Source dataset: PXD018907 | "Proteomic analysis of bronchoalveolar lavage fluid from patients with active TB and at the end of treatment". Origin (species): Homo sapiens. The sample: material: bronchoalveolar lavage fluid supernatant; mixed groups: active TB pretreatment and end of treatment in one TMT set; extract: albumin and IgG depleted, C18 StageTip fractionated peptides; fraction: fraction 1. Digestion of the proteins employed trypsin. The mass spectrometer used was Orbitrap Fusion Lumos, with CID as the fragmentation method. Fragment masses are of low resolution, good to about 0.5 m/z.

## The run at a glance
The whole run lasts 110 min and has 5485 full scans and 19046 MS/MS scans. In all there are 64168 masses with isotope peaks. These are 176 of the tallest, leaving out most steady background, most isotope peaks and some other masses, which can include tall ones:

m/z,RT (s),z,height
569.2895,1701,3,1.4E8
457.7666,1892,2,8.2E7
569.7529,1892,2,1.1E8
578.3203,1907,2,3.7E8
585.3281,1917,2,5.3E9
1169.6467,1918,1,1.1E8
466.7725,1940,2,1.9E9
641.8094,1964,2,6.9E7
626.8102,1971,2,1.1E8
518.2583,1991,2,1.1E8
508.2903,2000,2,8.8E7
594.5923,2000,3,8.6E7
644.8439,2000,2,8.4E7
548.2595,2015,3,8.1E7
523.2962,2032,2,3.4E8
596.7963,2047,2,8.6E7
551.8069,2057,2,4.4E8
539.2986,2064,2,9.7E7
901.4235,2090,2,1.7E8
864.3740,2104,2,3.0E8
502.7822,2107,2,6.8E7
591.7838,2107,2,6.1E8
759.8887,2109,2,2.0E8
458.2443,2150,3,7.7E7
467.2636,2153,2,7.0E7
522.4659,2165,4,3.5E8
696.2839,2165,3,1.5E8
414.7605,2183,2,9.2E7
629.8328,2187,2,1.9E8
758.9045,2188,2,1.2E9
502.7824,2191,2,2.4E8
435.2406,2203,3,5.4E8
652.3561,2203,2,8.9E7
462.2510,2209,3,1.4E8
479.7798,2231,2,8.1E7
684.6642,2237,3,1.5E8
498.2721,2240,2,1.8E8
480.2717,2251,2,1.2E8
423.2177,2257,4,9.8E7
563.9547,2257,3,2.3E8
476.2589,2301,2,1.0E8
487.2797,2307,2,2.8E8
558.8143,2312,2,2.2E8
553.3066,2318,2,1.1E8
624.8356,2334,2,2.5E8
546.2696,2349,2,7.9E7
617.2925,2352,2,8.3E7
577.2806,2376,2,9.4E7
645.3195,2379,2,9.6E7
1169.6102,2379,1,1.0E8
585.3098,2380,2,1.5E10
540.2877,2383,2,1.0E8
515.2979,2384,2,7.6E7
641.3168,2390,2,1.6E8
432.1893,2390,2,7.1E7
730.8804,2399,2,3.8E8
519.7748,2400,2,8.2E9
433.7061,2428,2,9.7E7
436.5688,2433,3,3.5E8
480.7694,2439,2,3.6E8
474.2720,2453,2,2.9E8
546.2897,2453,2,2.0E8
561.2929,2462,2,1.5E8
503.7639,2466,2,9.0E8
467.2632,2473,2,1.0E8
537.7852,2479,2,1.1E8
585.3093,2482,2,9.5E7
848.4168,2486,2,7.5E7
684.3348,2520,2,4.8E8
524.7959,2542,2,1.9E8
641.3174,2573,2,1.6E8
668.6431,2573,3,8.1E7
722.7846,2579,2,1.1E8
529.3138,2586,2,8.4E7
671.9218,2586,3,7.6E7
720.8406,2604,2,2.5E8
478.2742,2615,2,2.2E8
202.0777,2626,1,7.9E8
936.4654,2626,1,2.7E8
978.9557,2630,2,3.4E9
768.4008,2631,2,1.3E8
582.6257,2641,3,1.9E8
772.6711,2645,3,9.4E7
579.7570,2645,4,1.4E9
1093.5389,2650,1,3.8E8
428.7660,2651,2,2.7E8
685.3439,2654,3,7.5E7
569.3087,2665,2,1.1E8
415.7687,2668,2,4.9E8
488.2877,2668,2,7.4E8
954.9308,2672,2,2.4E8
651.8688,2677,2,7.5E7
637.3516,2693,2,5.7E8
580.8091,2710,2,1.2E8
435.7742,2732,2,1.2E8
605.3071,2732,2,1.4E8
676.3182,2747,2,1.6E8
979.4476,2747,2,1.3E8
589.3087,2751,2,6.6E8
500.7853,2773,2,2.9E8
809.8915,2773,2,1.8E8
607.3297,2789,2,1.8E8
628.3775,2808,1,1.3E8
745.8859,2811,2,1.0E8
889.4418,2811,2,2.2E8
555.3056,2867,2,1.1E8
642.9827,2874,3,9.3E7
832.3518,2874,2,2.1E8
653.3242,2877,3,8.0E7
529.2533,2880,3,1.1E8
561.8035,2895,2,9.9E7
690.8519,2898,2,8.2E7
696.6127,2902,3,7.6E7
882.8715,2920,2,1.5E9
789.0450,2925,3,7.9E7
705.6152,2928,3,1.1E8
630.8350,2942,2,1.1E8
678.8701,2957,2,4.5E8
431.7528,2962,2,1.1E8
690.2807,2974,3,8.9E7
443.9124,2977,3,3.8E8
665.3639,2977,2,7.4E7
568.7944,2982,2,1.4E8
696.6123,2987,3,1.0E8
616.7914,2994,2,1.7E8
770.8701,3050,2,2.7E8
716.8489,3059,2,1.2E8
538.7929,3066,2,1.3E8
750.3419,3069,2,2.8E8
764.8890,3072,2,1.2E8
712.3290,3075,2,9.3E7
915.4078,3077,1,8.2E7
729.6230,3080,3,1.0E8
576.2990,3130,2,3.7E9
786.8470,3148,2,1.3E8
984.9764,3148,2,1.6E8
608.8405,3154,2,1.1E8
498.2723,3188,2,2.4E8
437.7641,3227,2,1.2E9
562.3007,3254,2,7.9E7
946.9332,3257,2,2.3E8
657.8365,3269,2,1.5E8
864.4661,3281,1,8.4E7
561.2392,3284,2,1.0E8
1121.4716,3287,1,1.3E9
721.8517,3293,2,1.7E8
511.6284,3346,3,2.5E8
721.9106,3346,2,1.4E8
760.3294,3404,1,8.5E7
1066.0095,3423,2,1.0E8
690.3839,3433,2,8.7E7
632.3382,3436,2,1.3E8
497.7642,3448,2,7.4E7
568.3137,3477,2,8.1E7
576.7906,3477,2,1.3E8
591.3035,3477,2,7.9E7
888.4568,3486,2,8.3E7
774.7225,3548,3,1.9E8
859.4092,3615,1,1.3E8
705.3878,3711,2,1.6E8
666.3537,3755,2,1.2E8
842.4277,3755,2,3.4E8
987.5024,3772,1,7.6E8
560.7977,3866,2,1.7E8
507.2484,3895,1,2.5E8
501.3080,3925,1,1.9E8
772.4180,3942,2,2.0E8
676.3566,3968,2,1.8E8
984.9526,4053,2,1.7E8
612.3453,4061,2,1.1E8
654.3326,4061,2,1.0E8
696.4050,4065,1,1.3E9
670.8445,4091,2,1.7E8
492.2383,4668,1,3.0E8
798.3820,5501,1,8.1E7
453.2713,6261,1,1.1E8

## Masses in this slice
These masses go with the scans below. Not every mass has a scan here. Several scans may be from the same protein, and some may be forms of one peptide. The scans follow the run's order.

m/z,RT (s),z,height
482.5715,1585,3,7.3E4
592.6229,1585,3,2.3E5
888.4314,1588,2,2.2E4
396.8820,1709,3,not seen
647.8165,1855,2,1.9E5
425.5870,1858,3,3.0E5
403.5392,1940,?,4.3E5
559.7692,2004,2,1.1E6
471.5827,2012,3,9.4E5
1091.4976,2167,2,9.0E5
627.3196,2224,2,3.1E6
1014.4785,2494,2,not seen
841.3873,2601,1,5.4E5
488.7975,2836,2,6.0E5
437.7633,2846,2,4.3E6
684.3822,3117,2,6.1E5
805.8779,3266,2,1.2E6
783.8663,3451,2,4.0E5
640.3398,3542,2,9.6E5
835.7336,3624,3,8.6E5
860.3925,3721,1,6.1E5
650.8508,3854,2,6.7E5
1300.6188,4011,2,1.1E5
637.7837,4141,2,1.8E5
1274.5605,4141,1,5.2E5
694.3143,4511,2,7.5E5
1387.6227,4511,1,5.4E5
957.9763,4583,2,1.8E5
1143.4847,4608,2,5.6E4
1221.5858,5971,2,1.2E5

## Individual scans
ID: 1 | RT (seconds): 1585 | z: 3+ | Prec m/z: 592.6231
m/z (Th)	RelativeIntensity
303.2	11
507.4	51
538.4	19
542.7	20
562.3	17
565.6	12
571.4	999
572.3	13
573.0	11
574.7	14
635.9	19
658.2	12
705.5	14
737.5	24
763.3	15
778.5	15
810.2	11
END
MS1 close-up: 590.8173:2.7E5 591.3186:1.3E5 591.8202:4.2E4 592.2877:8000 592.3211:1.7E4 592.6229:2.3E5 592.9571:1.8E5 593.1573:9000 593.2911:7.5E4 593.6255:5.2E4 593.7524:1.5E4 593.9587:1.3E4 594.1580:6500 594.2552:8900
Assignment: [TMT6plex]-M[Oxidation]EGAEAQRPEEAGR
Estimated confidence: high
Peak identities:
y9++	507.4
y10++	571.4
b11++	737.5

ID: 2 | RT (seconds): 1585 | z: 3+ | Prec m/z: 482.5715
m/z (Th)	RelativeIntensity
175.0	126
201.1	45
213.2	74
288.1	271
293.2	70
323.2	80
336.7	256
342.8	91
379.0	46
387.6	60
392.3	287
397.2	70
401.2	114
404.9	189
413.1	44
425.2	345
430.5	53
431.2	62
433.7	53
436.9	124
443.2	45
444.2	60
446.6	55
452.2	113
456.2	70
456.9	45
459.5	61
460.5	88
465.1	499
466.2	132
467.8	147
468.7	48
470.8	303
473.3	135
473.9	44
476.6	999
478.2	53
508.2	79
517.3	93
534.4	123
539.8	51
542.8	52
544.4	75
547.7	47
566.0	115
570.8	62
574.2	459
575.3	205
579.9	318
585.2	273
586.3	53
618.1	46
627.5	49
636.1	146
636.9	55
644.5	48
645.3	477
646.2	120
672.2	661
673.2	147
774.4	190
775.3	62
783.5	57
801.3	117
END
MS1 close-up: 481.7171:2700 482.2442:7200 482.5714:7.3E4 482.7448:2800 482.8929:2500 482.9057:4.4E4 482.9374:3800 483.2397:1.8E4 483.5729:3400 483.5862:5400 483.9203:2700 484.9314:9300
Assignment: [TMT6plex]-ETGGAESC[Carbamidomethyl]HIR
Estimated confidence: very high
Peak identities:
y1	175.0
y2	288.1
b5++	323.2
y5++	336.7
b6++	387.6
y6++	401.2
y3	425.2
b7++	431.2
y7++	436.9
y8++	465.1
parent-H2O+++	476.6
b3	517.3
y10++	544.4
b4	574.2
b4 isotope	575.3
b9++	579.9
y4	585.2
y4 isotope	586.3
b10++	636.1
b5	645.3
b5 isotope	646.2
y5	672.2
y5 isotope	673.2
b6	774.4
b6 isotope	775.3
y6	801.3

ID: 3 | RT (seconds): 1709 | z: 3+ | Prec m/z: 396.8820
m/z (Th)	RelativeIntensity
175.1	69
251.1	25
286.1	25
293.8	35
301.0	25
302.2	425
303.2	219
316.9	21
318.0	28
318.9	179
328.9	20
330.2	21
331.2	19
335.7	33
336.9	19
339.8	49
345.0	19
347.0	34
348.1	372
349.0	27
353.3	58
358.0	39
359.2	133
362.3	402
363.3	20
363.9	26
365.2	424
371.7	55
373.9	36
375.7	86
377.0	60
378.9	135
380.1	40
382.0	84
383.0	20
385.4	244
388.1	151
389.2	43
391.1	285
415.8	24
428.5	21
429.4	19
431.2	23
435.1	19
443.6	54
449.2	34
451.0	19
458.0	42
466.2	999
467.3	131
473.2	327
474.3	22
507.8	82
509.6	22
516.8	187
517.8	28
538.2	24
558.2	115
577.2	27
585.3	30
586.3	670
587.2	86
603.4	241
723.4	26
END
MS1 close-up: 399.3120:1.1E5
Assignment: [TMT6plex]-ENIHYQR
Estimated confidence: very high
Peak identities:
y1	175.1
y2-NH3	286.1
y4++	302.2
b1	359.2
b4++	362.3
parent-H2O+++	391.1
y6++	415.8
y3-NH3	449.2
y3	466.2
y3 isotope	467.3
b2	473.2
b2 isotope	474.3
b6++	507.8
b3	586.3
b3 isotope	587.2
b4	723.4

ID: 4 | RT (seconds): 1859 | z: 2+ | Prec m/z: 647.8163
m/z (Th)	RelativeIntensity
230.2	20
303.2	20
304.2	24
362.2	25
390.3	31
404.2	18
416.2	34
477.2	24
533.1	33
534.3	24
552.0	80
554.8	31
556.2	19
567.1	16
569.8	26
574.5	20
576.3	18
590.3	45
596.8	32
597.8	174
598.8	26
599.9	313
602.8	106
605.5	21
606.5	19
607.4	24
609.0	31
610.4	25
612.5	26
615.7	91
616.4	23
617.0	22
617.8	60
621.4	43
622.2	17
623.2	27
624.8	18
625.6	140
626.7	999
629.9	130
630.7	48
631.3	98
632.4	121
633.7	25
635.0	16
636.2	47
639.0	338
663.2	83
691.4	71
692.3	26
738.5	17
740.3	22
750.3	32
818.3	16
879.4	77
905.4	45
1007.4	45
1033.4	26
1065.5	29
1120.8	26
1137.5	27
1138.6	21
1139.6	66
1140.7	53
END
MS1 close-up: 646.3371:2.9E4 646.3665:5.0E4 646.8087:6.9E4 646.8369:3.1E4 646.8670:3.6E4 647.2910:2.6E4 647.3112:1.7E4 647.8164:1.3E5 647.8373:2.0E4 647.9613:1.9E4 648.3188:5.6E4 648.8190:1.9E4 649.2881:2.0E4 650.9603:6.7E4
Assignment: [TMT6plex]-C[Carbamidomethyl]SGESEQLR
Estimated confidence: very high
Peak identities:
a1	362.2
b1	390.3
y3	416.2
b2	477.2
b3	534.3
y5	632.4
parent-H2O++	639.0
b4	663.2
b5	750.3
b6	879.4
y8	905.4
b7	1007.4

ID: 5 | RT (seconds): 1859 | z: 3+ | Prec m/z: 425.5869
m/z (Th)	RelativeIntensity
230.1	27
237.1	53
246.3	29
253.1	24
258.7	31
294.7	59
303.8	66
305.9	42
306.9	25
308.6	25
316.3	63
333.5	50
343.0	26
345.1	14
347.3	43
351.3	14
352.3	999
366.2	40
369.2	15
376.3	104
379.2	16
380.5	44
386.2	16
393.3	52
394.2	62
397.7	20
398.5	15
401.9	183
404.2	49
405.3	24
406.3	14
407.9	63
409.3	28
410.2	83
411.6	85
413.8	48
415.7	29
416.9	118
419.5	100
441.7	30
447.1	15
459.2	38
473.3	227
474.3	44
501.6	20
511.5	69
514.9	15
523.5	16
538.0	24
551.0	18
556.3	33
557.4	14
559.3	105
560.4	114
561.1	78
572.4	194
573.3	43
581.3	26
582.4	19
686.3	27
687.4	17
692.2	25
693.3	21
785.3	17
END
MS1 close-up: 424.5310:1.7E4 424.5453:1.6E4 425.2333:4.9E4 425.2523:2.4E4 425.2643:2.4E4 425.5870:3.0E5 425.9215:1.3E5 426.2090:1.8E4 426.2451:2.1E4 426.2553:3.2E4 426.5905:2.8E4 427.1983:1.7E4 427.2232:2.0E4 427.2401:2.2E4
Assignment: [TMT6plex]-SRDDVPK[TMT6plex]
Estimated confidence: high
Peak identities:
b4++	352.3
y1	376.3
y5++ or b5++	401.9
parent-H2O+++	419.5
y2 or b2	473.3
a3	560.4
y3	572.4
y3 isotope	573.3

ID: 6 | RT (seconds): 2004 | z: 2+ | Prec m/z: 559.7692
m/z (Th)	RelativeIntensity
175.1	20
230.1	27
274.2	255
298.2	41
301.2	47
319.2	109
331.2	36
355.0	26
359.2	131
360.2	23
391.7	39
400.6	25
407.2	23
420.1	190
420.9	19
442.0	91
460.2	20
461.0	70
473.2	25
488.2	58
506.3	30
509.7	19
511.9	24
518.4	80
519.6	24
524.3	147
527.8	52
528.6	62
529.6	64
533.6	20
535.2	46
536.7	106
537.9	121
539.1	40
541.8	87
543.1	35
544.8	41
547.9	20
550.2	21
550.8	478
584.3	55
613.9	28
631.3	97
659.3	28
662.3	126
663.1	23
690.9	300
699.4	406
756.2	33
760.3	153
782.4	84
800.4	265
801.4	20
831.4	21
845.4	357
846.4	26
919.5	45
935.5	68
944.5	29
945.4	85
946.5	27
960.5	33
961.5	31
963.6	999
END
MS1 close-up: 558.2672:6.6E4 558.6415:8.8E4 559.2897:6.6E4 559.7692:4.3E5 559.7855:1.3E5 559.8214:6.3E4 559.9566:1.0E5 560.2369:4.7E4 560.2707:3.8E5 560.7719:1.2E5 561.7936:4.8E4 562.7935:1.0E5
Assignment: [TMT6plex]-EPQDTYH
Estimated confidence: very high
Peak identities:
y2-H2O	301.2
y2	319.2
a1	331.2
b1	359.2
b1 isotope	360.2
y3	420.1
y4	535.2
parent-H2O++	550.8
b3	584.3
b4	699.4
y6	760.3
b5-H2O	782.4
b5	800.4
b5 isotope	801.4
a6	935.5
b6-H2O	945.4
b6	963.6

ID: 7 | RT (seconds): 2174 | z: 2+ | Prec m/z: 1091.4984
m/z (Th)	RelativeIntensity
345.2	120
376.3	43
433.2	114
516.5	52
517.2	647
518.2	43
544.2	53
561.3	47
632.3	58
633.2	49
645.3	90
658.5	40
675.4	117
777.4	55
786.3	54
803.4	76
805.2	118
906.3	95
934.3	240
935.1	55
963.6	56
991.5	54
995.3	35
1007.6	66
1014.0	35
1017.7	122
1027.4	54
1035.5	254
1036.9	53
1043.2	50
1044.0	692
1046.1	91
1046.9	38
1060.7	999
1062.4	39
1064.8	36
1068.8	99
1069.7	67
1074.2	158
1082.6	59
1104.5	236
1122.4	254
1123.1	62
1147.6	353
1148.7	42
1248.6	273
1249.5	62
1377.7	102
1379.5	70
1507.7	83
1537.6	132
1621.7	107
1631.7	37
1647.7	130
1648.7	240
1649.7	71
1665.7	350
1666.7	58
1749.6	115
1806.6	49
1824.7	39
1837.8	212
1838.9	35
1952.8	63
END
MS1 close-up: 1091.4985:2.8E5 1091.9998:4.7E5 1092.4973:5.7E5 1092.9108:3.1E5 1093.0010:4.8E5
Assignment: [TMT6plex]-DGDQC[Carbamidomethyl]ETSPC[Carbamidomethyl]QNQGK[TMT6plex]
Estimated confidence: very high
Peak identities:
b1	345.2
y1	376.3
y2	433.2
b3	517.2
b3 isotope	518.2
y3	561.3
b4	645.3
y4-NH3	658.5
y4	675.4
a5	777.4
y5-NH3	786.3
y5	803.4
b5	805.2
a6	906.3
b6	934.3
b6 isotope	935.1
y6	963.6
b7	1035.5
y7	1060.7
parent-H2O++	1082.6
b8-H2O	1104.5
b8	1122.4
y8	1147.6
y8 isotope	1148.7
y9	1248.6
y9 isotope	1249.5
y10	1377.7
b10	1379.5
b11	1507.7
y11	1537.6
b12	1621.7
y12-H2O	1647.7
y12-NH3	1648.7
y12-NH3 isotope	1649.7
y12	1665.7
y12 isotope	1666.7
b13	1749.6
b14	1806.6
y14	1837.8
y14 isotope	1838.9

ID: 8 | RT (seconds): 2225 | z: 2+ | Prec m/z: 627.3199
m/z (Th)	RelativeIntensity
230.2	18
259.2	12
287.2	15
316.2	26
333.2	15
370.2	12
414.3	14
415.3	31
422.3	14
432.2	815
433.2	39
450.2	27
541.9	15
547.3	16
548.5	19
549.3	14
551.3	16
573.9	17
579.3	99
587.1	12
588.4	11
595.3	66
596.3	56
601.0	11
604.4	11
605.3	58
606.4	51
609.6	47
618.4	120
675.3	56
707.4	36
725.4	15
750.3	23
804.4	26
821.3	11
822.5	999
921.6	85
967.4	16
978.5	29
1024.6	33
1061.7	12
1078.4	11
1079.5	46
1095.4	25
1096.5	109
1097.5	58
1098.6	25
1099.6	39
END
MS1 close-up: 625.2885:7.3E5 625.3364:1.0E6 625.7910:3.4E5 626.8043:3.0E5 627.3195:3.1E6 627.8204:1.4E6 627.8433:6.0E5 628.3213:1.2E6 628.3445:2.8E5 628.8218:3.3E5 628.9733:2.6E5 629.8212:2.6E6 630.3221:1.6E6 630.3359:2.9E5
Assignment: [TMT6plex]-GYEQDVGTR
Estimated confidence: very high
Peak identities:
y3-NH3	316.2
y3	333.2
y4-NH3	415.3
y4	432.2
b2	450.2
b3	579.3
parent-H2O++	618.4
y6	675.3
b4	707.4
b5	822.5
b6	921.6
b7	978.5
b8	1079.5

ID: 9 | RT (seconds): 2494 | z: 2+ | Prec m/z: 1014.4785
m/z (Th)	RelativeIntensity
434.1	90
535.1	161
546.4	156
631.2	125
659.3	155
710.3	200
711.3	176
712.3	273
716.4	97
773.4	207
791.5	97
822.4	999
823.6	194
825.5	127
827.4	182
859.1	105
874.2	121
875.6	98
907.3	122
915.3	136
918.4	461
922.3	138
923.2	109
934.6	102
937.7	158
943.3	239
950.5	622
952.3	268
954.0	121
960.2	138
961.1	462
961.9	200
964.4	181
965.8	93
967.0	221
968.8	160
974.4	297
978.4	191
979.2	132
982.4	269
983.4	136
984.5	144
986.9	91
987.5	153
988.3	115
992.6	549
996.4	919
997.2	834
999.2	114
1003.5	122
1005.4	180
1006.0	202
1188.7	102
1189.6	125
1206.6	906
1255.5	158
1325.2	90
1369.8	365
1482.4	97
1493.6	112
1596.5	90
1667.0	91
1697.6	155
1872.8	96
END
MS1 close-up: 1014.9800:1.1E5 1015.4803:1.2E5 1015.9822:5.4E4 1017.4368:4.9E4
Assignment: [TMT6plex]-TTNLNTC[Carbamidomethyl]GDSAETASTR
Estimated confidence: very high
Peak identities:
y4	434.1
y5	535.1
b3	546.4
b4	659.3
b5	773.4
y8	822.4
parent-H2O++	1005.4
b9-NH3	1189.6
b9	1206.6
y12	1255.5
y13	1369.8
b12	1493.6
y15	1596.5
y16	1697.6

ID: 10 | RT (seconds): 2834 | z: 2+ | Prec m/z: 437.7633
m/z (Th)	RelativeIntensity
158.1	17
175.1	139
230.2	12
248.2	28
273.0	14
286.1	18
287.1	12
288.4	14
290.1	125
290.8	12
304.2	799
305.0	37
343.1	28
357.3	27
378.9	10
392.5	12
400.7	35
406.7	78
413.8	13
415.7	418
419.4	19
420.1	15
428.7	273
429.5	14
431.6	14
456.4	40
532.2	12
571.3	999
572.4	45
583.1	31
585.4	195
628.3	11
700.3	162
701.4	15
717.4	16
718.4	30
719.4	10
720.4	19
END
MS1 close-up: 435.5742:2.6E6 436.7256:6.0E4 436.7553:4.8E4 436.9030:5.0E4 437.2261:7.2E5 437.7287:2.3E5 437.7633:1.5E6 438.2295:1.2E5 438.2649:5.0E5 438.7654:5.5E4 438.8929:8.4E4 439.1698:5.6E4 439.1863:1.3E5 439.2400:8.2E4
Assignment: not identified

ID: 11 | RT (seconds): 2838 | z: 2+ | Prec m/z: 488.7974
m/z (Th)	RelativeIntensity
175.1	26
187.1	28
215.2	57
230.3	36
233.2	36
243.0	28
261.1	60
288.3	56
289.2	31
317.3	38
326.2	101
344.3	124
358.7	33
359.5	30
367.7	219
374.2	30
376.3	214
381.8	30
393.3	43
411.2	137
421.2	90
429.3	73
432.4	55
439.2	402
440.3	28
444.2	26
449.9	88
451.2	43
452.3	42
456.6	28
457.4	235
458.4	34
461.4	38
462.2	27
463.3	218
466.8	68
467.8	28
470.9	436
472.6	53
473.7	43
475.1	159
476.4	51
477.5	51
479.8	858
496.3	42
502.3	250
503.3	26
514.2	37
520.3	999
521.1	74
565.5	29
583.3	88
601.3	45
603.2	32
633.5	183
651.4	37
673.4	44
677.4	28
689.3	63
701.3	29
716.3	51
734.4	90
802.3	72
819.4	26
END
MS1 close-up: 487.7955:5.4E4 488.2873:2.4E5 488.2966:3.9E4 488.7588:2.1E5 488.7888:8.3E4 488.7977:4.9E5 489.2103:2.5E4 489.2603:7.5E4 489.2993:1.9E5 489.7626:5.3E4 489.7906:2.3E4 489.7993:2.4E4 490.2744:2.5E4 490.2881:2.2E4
Assignment: ELTIGSK[TMT6plex]
Estimated confidence: very high
Peak identities:
a2	215.2
b2	243.0
b3-H2O	326.2
b3	344.3
y5++	367.7
y1	376.3
b4-H2O	439.2
b4-H2O isotope	440.3
b4	457.4
b4 isotope	458.4
y2	463.3
parent-H2O++	479.8
b5-H2O	496.3
y3-H2O	502.3
b5	514.2
y3	520.3
y3 isotope	521.1
b6-H2O	583.3
b6	601.3
y4	633.5
y5	734.4

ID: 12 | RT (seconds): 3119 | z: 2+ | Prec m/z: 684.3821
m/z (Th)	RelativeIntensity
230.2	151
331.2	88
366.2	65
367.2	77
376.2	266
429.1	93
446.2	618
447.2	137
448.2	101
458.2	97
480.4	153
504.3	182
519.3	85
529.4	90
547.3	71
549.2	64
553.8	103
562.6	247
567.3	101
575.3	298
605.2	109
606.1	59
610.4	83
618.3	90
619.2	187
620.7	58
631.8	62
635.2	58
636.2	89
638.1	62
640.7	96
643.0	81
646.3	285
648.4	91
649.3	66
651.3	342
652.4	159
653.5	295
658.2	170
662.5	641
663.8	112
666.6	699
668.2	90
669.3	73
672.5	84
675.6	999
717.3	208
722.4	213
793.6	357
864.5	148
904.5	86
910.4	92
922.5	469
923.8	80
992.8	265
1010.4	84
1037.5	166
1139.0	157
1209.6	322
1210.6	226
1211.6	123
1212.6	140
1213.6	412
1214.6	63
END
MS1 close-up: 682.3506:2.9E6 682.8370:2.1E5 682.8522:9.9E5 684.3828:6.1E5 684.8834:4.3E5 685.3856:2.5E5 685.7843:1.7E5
Assignment: [TMT6plex]-TDEAAFQK[TMT6plex]
Estimated confidence: very high
Peak identities:
b1	331.2
y1	376.2
b2	446.2
b2 isotope	447.2
y2	504.3
y7++	519.3
a3	547.3
b3	575.3
a4	618.3
b4	646.3
y3	651.3
y3 isotope	652.4
parent-H2O++	675.6
b5	717.3
y4	722.4
y5	793.6
b6	864.5
y6-H2O	904.5
y6	922.5
y7	1037.5

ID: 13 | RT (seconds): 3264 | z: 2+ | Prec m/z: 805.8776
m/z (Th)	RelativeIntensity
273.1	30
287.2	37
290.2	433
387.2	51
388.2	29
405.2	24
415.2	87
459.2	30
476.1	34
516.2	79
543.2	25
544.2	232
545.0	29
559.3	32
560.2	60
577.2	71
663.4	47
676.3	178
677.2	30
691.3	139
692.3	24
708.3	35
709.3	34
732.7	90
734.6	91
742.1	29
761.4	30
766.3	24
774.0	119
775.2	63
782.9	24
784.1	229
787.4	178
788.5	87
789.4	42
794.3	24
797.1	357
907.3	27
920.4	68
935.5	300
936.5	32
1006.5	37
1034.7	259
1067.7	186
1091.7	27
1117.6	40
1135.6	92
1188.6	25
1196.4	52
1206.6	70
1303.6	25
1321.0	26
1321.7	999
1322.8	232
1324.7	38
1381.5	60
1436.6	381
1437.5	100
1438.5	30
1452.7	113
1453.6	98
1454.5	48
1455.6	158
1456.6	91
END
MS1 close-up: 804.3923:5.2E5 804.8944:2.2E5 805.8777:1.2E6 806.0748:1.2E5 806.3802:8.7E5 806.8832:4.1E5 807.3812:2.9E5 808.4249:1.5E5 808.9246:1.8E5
Assignment: [TMT6plex]-GQEFDEVTADDR
Estimated confidence: very high
Peak identities:
y2-NH3	273.1
b1	287.2
y2	290.2
y3	405.2
b2	415.2
y4-NH3	459.2
y4	476.1
a3	516.2
b3	544.2
y5-H2O	559.3
y5-NH3	560.2
y5	577.2
a4	663.4
y6	676.3
y6 isotope	677.2
b4	691.3
b4 isotope	692.3
y7-H2O	787.4
parent-H2O++	797.1
y8	920.4
b6	935.5
b6 isotope	936.5
a7	1006.5
b7	1034.7
b8-H2O	1117.6
b8	1135.6
b9-H2O	1188.6
y10	1196.4
b9	1206.6
b10-H2O	1303.6
b10	1321.7
b10 isotope	1322.8
y11	1324.7
b11	1436.6
b11 isotope	1437.5

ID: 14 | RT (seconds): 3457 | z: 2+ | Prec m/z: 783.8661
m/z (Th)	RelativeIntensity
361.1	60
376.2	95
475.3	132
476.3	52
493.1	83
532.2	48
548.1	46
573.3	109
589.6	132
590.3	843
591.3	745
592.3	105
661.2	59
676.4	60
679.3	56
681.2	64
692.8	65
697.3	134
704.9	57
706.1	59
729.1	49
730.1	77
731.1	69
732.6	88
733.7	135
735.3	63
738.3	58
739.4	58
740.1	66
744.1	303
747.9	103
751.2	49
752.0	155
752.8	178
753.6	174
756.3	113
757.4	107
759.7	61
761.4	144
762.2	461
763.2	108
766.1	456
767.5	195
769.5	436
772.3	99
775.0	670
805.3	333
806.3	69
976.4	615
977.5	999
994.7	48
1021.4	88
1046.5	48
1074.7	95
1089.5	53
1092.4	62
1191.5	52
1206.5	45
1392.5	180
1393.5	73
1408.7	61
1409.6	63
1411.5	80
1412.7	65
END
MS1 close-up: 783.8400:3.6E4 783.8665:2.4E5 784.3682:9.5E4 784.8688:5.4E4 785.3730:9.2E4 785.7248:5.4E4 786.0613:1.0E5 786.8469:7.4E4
Assignment: [TMT6plex]-MNN[Deamidated]GDVDLTSDR
Estimated confidence: very high
Peak identities:
b1	361.1
b2	475.3
b2 isotope	476.3
b3-NH3 or y5-H2O	573.3
b3	590.3
b5	762.2
b5 isotope	763.2
parent-H2O++	775.0
y7	805.3
y7 isotope	806.3
b7	976.4
y9	977.5
b8	1089.5
y10	1092.4
y11	1206.5
b11	1392.5
b11 isotope	1393.5

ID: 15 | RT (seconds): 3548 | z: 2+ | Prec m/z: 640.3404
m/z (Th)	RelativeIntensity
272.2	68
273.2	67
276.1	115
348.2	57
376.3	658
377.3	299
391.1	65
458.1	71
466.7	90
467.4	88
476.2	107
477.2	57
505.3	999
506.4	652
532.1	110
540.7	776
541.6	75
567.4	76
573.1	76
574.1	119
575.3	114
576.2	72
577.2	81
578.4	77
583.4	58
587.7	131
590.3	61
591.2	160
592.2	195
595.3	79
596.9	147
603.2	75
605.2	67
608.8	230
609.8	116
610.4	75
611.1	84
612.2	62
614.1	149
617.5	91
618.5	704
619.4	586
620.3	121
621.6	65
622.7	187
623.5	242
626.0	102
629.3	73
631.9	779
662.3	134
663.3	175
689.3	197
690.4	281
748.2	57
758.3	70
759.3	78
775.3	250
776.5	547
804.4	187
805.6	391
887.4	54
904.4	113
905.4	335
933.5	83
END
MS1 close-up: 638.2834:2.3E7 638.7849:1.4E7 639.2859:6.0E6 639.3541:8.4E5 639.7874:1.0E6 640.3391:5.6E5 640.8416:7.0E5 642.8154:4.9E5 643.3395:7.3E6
Assignment: AEFQDALEK[TMT6plex]
Estimated confidence: very high
Peak identities:
b3	348.2
y1	376.3
b4-H2O	458.1
y6++	466.7
b4	476.2
y2	505.3
y7++	540.7
b5-NH3	574.1
b5	591.2
y3	618.5
b6	662.3
y4	689.3
b7-NH3	758.3
b7	775.3
y5	804.4
b8-NH3	887.4
b8	904.4

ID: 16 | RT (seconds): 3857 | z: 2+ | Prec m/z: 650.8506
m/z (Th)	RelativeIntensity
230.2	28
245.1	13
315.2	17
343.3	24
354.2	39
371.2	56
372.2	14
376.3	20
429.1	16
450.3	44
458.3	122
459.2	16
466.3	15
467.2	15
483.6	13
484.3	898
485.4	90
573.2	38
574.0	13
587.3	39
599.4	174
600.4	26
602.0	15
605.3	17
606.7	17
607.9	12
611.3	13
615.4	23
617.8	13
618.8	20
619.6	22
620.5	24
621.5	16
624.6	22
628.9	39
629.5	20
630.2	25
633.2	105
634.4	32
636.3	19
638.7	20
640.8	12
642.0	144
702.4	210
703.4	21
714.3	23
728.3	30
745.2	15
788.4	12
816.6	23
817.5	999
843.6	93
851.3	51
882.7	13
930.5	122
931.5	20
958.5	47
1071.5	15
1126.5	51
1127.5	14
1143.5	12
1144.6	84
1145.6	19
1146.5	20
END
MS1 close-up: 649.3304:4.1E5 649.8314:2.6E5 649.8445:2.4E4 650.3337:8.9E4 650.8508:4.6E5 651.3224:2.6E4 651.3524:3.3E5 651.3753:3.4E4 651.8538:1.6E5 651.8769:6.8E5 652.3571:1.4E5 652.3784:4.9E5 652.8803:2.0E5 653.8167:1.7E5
Assignment: [TMT6plex]-IDEDDIPVR
Estimated confidence: very high
Peak identities:
b1	343.3
y3-NH3	354.2
y3	371.2
y3 isotope	372.2
b2	458.3
b2 isotope	459.2
y4	484.3
y4 isotope	485.4
b3	587.3
y5	599.4
y5 isotope	600.4
parent-H2O++	642.0
b4	702.4
b4 isotope	703.4
y6	714.3
b5	817.5
y7	843.6
b6	930.5
b6 isotope	931.5
y8	958.5
b8	1126.5
b8 isotope	1127.5

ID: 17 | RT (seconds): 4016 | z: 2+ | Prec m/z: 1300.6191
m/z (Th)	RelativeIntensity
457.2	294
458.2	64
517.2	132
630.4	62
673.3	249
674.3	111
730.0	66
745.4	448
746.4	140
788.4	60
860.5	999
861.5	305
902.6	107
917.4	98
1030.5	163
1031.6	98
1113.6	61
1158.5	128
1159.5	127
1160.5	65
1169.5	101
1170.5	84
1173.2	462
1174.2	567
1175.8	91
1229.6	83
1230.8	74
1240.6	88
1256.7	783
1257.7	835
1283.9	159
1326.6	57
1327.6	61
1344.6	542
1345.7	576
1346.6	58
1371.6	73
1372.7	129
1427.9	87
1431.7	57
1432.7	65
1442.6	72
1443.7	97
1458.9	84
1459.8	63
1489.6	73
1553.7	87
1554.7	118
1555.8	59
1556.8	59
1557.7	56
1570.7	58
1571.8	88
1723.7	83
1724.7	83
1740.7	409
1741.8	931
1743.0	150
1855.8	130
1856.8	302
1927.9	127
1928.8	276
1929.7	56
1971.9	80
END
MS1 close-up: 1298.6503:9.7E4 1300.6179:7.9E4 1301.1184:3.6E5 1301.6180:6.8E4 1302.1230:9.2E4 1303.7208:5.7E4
Assignment: [TMT6plex]-GTELDDGIQADSGPINDTDANPR
Estimated confidence: very high
Peak identities:
y4	457.2
y4 isotope	458.2
b3	517.2
b4	630.4
y6	673.3
y6 isotope	674.3
b5	745.4
b5 isotope	746.4
y7	788.4
b6	860.5
b6 isotope	861.5
b7	917.4
b8	1030.5
b8 isotope	1031.6
b9	1158.5
y11	1169.5
y11 isotope	1170.5
b10	1229.6
b10 isotope	1230.8
y12	1256.7
b11-H2O	1326.6
b11-NH3	1327.6
b11	1344.6
b11 isotope	1345.7
y13	1371.6
b12	1431.7
y14	1442.6
y15-NH3	1553.7
y15	1570.7
y17-NH3	1723.7
y17-NH3 isotope	1724.7
y17	1740.7
y18	1855.8
b17	1927.9

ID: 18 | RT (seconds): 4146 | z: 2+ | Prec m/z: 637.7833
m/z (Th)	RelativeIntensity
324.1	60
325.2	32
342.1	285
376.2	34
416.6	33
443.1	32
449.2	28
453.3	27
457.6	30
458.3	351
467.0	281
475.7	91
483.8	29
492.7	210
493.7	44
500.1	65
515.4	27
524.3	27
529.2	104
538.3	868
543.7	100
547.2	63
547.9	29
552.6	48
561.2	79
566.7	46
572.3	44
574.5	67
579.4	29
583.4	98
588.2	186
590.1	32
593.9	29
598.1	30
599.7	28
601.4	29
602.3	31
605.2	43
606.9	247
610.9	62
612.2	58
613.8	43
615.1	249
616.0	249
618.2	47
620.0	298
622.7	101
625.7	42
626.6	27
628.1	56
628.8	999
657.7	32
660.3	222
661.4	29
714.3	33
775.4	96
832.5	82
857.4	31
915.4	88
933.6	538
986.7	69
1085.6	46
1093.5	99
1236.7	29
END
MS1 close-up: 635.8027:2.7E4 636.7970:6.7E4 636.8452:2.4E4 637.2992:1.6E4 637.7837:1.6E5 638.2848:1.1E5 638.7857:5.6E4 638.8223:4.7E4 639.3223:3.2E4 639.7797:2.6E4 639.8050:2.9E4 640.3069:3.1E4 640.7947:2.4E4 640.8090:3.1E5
Assignment: [TMT6plex]-MAEVDGTC[Carbamidomethyl]Y
Estimated confidence: very high
Peak identities:
y2-H2O	324.1
y2	342.1
y3	443.1
y4	500.1
b3	561.2
y5	615.1
parent-H2O++	628.8
b4	660.3
b4 isotope	661.4
y6	714.3
b5	775.4
b6	832.5
b7-H2O	915.4
b7	933.6
b8	1093.5

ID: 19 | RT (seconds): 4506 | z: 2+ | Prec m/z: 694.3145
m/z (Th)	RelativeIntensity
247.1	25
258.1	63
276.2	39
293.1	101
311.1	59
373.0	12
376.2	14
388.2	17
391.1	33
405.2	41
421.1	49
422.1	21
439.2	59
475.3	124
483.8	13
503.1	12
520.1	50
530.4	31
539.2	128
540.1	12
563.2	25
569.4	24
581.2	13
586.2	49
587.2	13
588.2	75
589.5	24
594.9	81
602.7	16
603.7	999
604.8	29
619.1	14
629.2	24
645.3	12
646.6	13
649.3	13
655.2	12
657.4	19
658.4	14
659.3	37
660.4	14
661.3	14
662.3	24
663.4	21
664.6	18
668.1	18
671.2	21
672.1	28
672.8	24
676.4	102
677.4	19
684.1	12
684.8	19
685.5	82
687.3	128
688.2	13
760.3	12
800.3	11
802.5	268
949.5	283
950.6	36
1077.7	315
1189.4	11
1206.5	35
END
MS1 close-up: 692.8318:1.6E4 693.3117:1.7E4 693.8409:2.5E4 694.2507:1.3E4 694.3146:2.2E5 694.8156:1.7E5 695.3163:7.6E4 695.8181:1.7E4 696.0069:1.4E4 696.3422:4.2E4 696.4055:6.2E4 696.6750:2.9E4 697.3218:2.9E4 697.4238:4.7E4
Assignment: [TMT6plex]-DNEVDFQEY
Estimated confidence: very high
Peak identities:
y2-H2O	293.1
y2	311.1
y3-H2O	421.1
y3	439.2
y4	586.2
y4 isotope	587.2
b3	588.2
a4	659.3
parent-H2O++	685.5
b4	687.3
b4 isotope	688.2
b5	802.5
b6	949.5
b6 isotope	950.6
b7	1077.7
b8	1206.5

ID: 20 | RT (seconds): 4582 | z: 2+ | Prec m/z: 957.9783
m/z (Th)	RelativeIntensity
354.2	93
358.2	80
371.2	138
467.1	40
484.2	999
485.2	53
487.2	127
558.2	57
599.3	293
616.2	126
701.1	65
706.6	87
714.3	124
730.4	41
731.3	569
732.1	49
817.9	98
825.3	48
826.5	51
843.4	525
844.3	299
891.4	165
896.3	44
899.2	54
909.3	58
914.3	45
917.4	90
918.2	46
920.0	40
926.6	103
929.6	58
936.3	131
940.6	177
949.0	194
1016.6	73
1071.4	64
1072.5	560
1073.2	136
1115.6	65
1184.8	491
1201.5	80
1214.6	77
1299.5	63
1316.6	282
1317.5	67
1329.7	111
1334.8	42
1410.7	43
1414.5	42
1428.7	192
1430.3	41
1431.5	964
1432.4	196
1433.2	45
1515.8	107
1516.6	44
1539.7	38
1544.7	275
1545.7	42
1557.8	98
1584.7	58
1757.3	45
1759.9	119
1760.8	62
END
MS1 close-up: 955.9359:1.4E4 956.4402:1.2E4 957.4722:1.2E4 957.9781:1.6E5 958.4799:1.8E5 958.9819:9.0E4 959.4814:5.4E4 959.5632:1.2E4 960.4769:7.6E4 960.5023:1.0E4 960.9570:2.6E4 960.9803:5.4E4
Against scan 16, this peptide measures about 614.26 Da heavier. Recurring here: scan 16's y3, y4, y5 and y7. Shifted by that mass: scan 16's b2 to 1072.5 (b7 here), b3 to 1201.5 (b8 here), b4 to 1316.6 (b9 here), b5 to 1431.5 (b10 here), b6 to 1544.7 (b11 here).
Assignment: [TMT6plex]-QEEDLIDEDDIPVR
Estimated confidence: very high
Peak identities:
y3-NH3	354.2
b1	358.2
y3	371.2
y4-NH3	467.1
y4	484.2
y4 isotope	485.2
b2	487.2
y5	599.3
b3	616.2
b4-NH3 or y6	714.3
b4	731.3
b4 isotope	732.1
y7-H2O	825.3
y7	843.4
b5	844.3
parent-H2O++	949.0
y9	1071.4
b7	1072.5
y10	1184.8
b8	1201.5
b9	1316.6
b9 isotope	1317.5
y12-H2O	1410.7
b10-NH3	1414.5
y12	1428.7
b10	1431.5
b10 isotope	1432.4
y13-H2O	1539.7
b11	1544.7
b11 isotope	1545.7
y13	1557.8

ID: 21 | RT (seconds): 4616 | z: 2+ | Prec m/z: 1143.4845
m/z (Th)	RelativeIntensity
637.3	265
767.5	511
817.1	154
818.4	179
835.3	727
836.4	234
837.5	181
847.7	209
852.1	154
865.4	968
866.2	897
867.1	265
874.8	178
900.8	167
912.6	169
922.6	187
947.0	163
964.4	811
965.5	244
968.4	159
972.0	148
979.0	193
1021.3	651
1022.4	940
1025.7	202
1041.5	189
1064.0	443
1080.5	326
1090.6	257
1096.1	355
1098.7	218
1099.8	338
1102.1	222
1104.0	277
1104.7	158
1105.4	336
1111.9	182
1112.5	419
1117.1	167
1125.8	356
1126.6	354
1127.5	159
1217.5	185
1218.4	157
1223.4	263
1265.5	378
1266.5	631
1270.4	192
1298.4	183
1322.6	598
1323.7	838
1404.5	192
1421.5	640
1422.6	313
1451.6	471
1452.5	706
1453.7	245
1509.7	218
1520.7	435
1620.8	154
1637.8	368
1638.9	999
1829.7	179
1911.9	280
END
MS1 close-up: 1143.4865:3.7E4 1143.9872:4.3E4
Assignment: [TMT6plex]-DYEEVGVDSVEGEGEEEGE
Estimated confidence: very high
Peak identities:
b3	637.3
y8	835.3
y8 isotope	836.4
b5	865.4
b6	922.6
y9	964.4
y9 isotope	965.5
y12	1265.5
b10	1322.6
y14	1421.5
y14 isotope	1422.6
b11	1451.6
y15	1520.7
b13	1637.8

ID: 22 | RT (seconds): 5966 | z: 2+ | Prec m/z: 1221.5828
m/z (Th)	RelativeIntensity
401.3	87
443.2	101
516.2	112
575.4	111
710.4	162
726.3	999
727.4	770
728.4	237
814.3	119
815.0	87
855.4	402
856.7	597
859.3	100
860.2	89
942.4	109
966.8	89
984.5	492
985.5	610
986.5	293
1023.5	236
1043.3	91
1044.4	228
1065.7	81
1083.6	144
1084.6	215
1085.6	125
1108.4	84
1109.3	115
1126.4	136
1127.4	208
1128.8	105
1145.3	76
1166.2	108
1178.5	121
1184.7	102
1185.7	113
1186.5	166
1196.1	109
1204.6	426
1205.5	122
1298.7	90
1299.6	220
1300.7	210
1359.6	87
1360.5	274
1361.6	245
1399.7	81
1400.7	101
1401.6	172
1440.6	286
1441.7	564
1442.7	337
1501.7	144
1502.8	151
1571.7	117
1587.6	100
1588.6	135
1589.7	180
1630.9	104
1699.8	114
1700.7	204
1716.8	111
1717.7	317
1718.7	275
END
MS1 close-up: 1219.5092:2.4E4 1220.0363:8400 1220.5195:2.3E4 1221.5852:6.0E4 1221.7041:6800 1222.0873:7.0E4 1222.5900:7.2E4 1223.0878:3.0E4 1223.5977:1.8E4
Assignment: [Acetyl]-ADDVDQQQTTNTVEEPLDLIR
Estimated confidence: very high
Peak identities:
y3	401.3
b4	443.2
y4	516.2
y6	726.3
b7	814.3
y14++	815.0
y7	855.4
b8	942.4
y8	984.5
b9	1043.3
y9-H2O	1065.7
y9	1083.6
b10-H2O	1126.4
b10-NH3	1127.4
y10	1184.7
y11	1298.7
b12	1359.6
y12	1399.7
b13-H2O	1440.6
b13-NH3	1441.7
b13-NH3 isotope	1442.7
b14	1587.6
b15-NH3	1699.8
b15	1716.8

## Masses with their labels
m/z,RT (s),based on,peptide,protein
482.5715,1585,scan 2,[TMT6plex]-ETGGAESC[Carbamidomethyl]HIR,PTX3
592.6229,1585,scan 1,[TMT6plex]-M[Oxidation]EGAEAQRPEEAGR,PTX3
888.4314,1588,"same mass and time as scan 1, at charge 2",[TMT6plex]-M[Oxidation]EGAEAQRPEEAGR,PTX3
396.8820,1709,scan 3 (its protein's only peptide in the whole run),[TMT6plex]-ENIHYQR,CNTN1 (rests on one peptide)
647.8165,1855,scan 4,[TMT6plex]-C[Carbamidomethyl]SGESEQLR,ADAMTSL4
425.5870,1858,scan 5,[TMT6plex]-SRDDVPK[TMT6plex],ADH7
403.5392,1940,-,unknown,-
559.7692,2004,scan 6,[TMT6plex]-EPQDTYH,CLU
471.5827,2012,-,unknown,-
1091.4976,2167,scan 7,[TMT6plex]-DGDQC[Carbamidomethyl]ETSPC[Carbamidomethyl]QNQGK[TMT6plex],F10
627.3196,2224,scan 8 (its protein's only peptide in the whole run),[TMT6plex]-GYEQDVGTR,ST6GALNAC1 (rests on one peptide)
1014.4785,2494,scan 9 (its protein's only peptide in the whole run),[TMT6plex]-TTNLNTC[Carbamidomethyl]GDSAETASTR,VNN1 (rests on one peptide)
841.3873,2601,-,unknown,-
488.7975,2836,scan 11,ELTIGSK[TMT6plex],S100A6 (or a close relative)
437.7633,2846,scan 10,unknown,-
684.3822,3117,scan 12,[TMT6plex]-TDEAAFQK[TMT6plex],S100A4
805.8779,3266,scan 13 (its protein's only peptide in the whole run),[TMT6plex]-GQEFDEVTADDR,FABP4 (rests on one peptide)
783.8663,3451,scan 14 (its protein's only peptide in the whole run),[TMT6plex]-MNN[Deamidated]GDVDLTSDR,CNTN1 (rests on one peptide)
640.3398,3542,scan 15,AEFQDALEK[TMT6plex],C4B (or a close relative)
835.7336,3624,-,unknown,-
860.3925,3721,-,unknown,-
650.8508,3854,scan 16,[TMT6plex]-IDEDDIPVR,C4B (or a close relative)
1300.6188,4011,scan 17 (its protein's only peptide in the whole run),[TMT6plex]-GTELDDGIQADSGPINDTDANPR,CASP7 (rests on one peptide)
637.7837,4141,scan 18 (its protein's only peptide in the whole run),[TMT6plex]-MAEVDGTC[Carbamidomethyl]Y,IGHA1 (rests on one peptide)
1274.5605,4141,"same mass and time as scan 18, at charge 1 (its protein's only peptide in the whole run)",[TMT6plex]-MAEVDGTC[Carbamidomethyl]Y,IGHA1 (rests on one peptide)
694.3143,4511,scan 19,[TMT6plex]-DNEVDFQEY,S100A4
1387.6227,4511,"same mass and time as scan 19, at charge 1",[TMT6plex]-DNEVDFQEY,S100A4
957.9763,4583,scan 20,[TMT6plex]-QEEDLIDEDDIPVR,C4B (or a close relative)
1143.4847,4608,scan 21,[TMT6plex]-DYEEVGVDSVEGEGEEEGE,TUBA1A (or a close relative)
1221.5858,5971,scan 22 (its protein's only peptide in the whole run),[Acetyl]-ADDVDQQQTTNTVEEPLDLIR,LSM3 (rests on one peptide)

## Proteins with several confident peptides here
- Scans 1 and 2: 2 peptides of Pentraxin-related protein PTX3 (PTX3, P26022). These scans cover residues 134-147 and 350-360 of its 381 residues.
- Scans 3 and 14: 2 peptides of Contactin-1 (CNTN1, Q12860). These scans cover residues 79-90 and 552-558 of its 1018 residues.
- Scans 12 and 19: 2 peptides of Protein S100-A4 (S100A4, P26447). These scans cover residues 50-57 and 67-75 of its 101 residues.
- Scans 15, 16 and 20: 3 peptides of Complement C4-B (C4B, P0C0L5). These scans cover residues 317-325 and 762-775 of its 1744 residues. Each could also come from a close relative.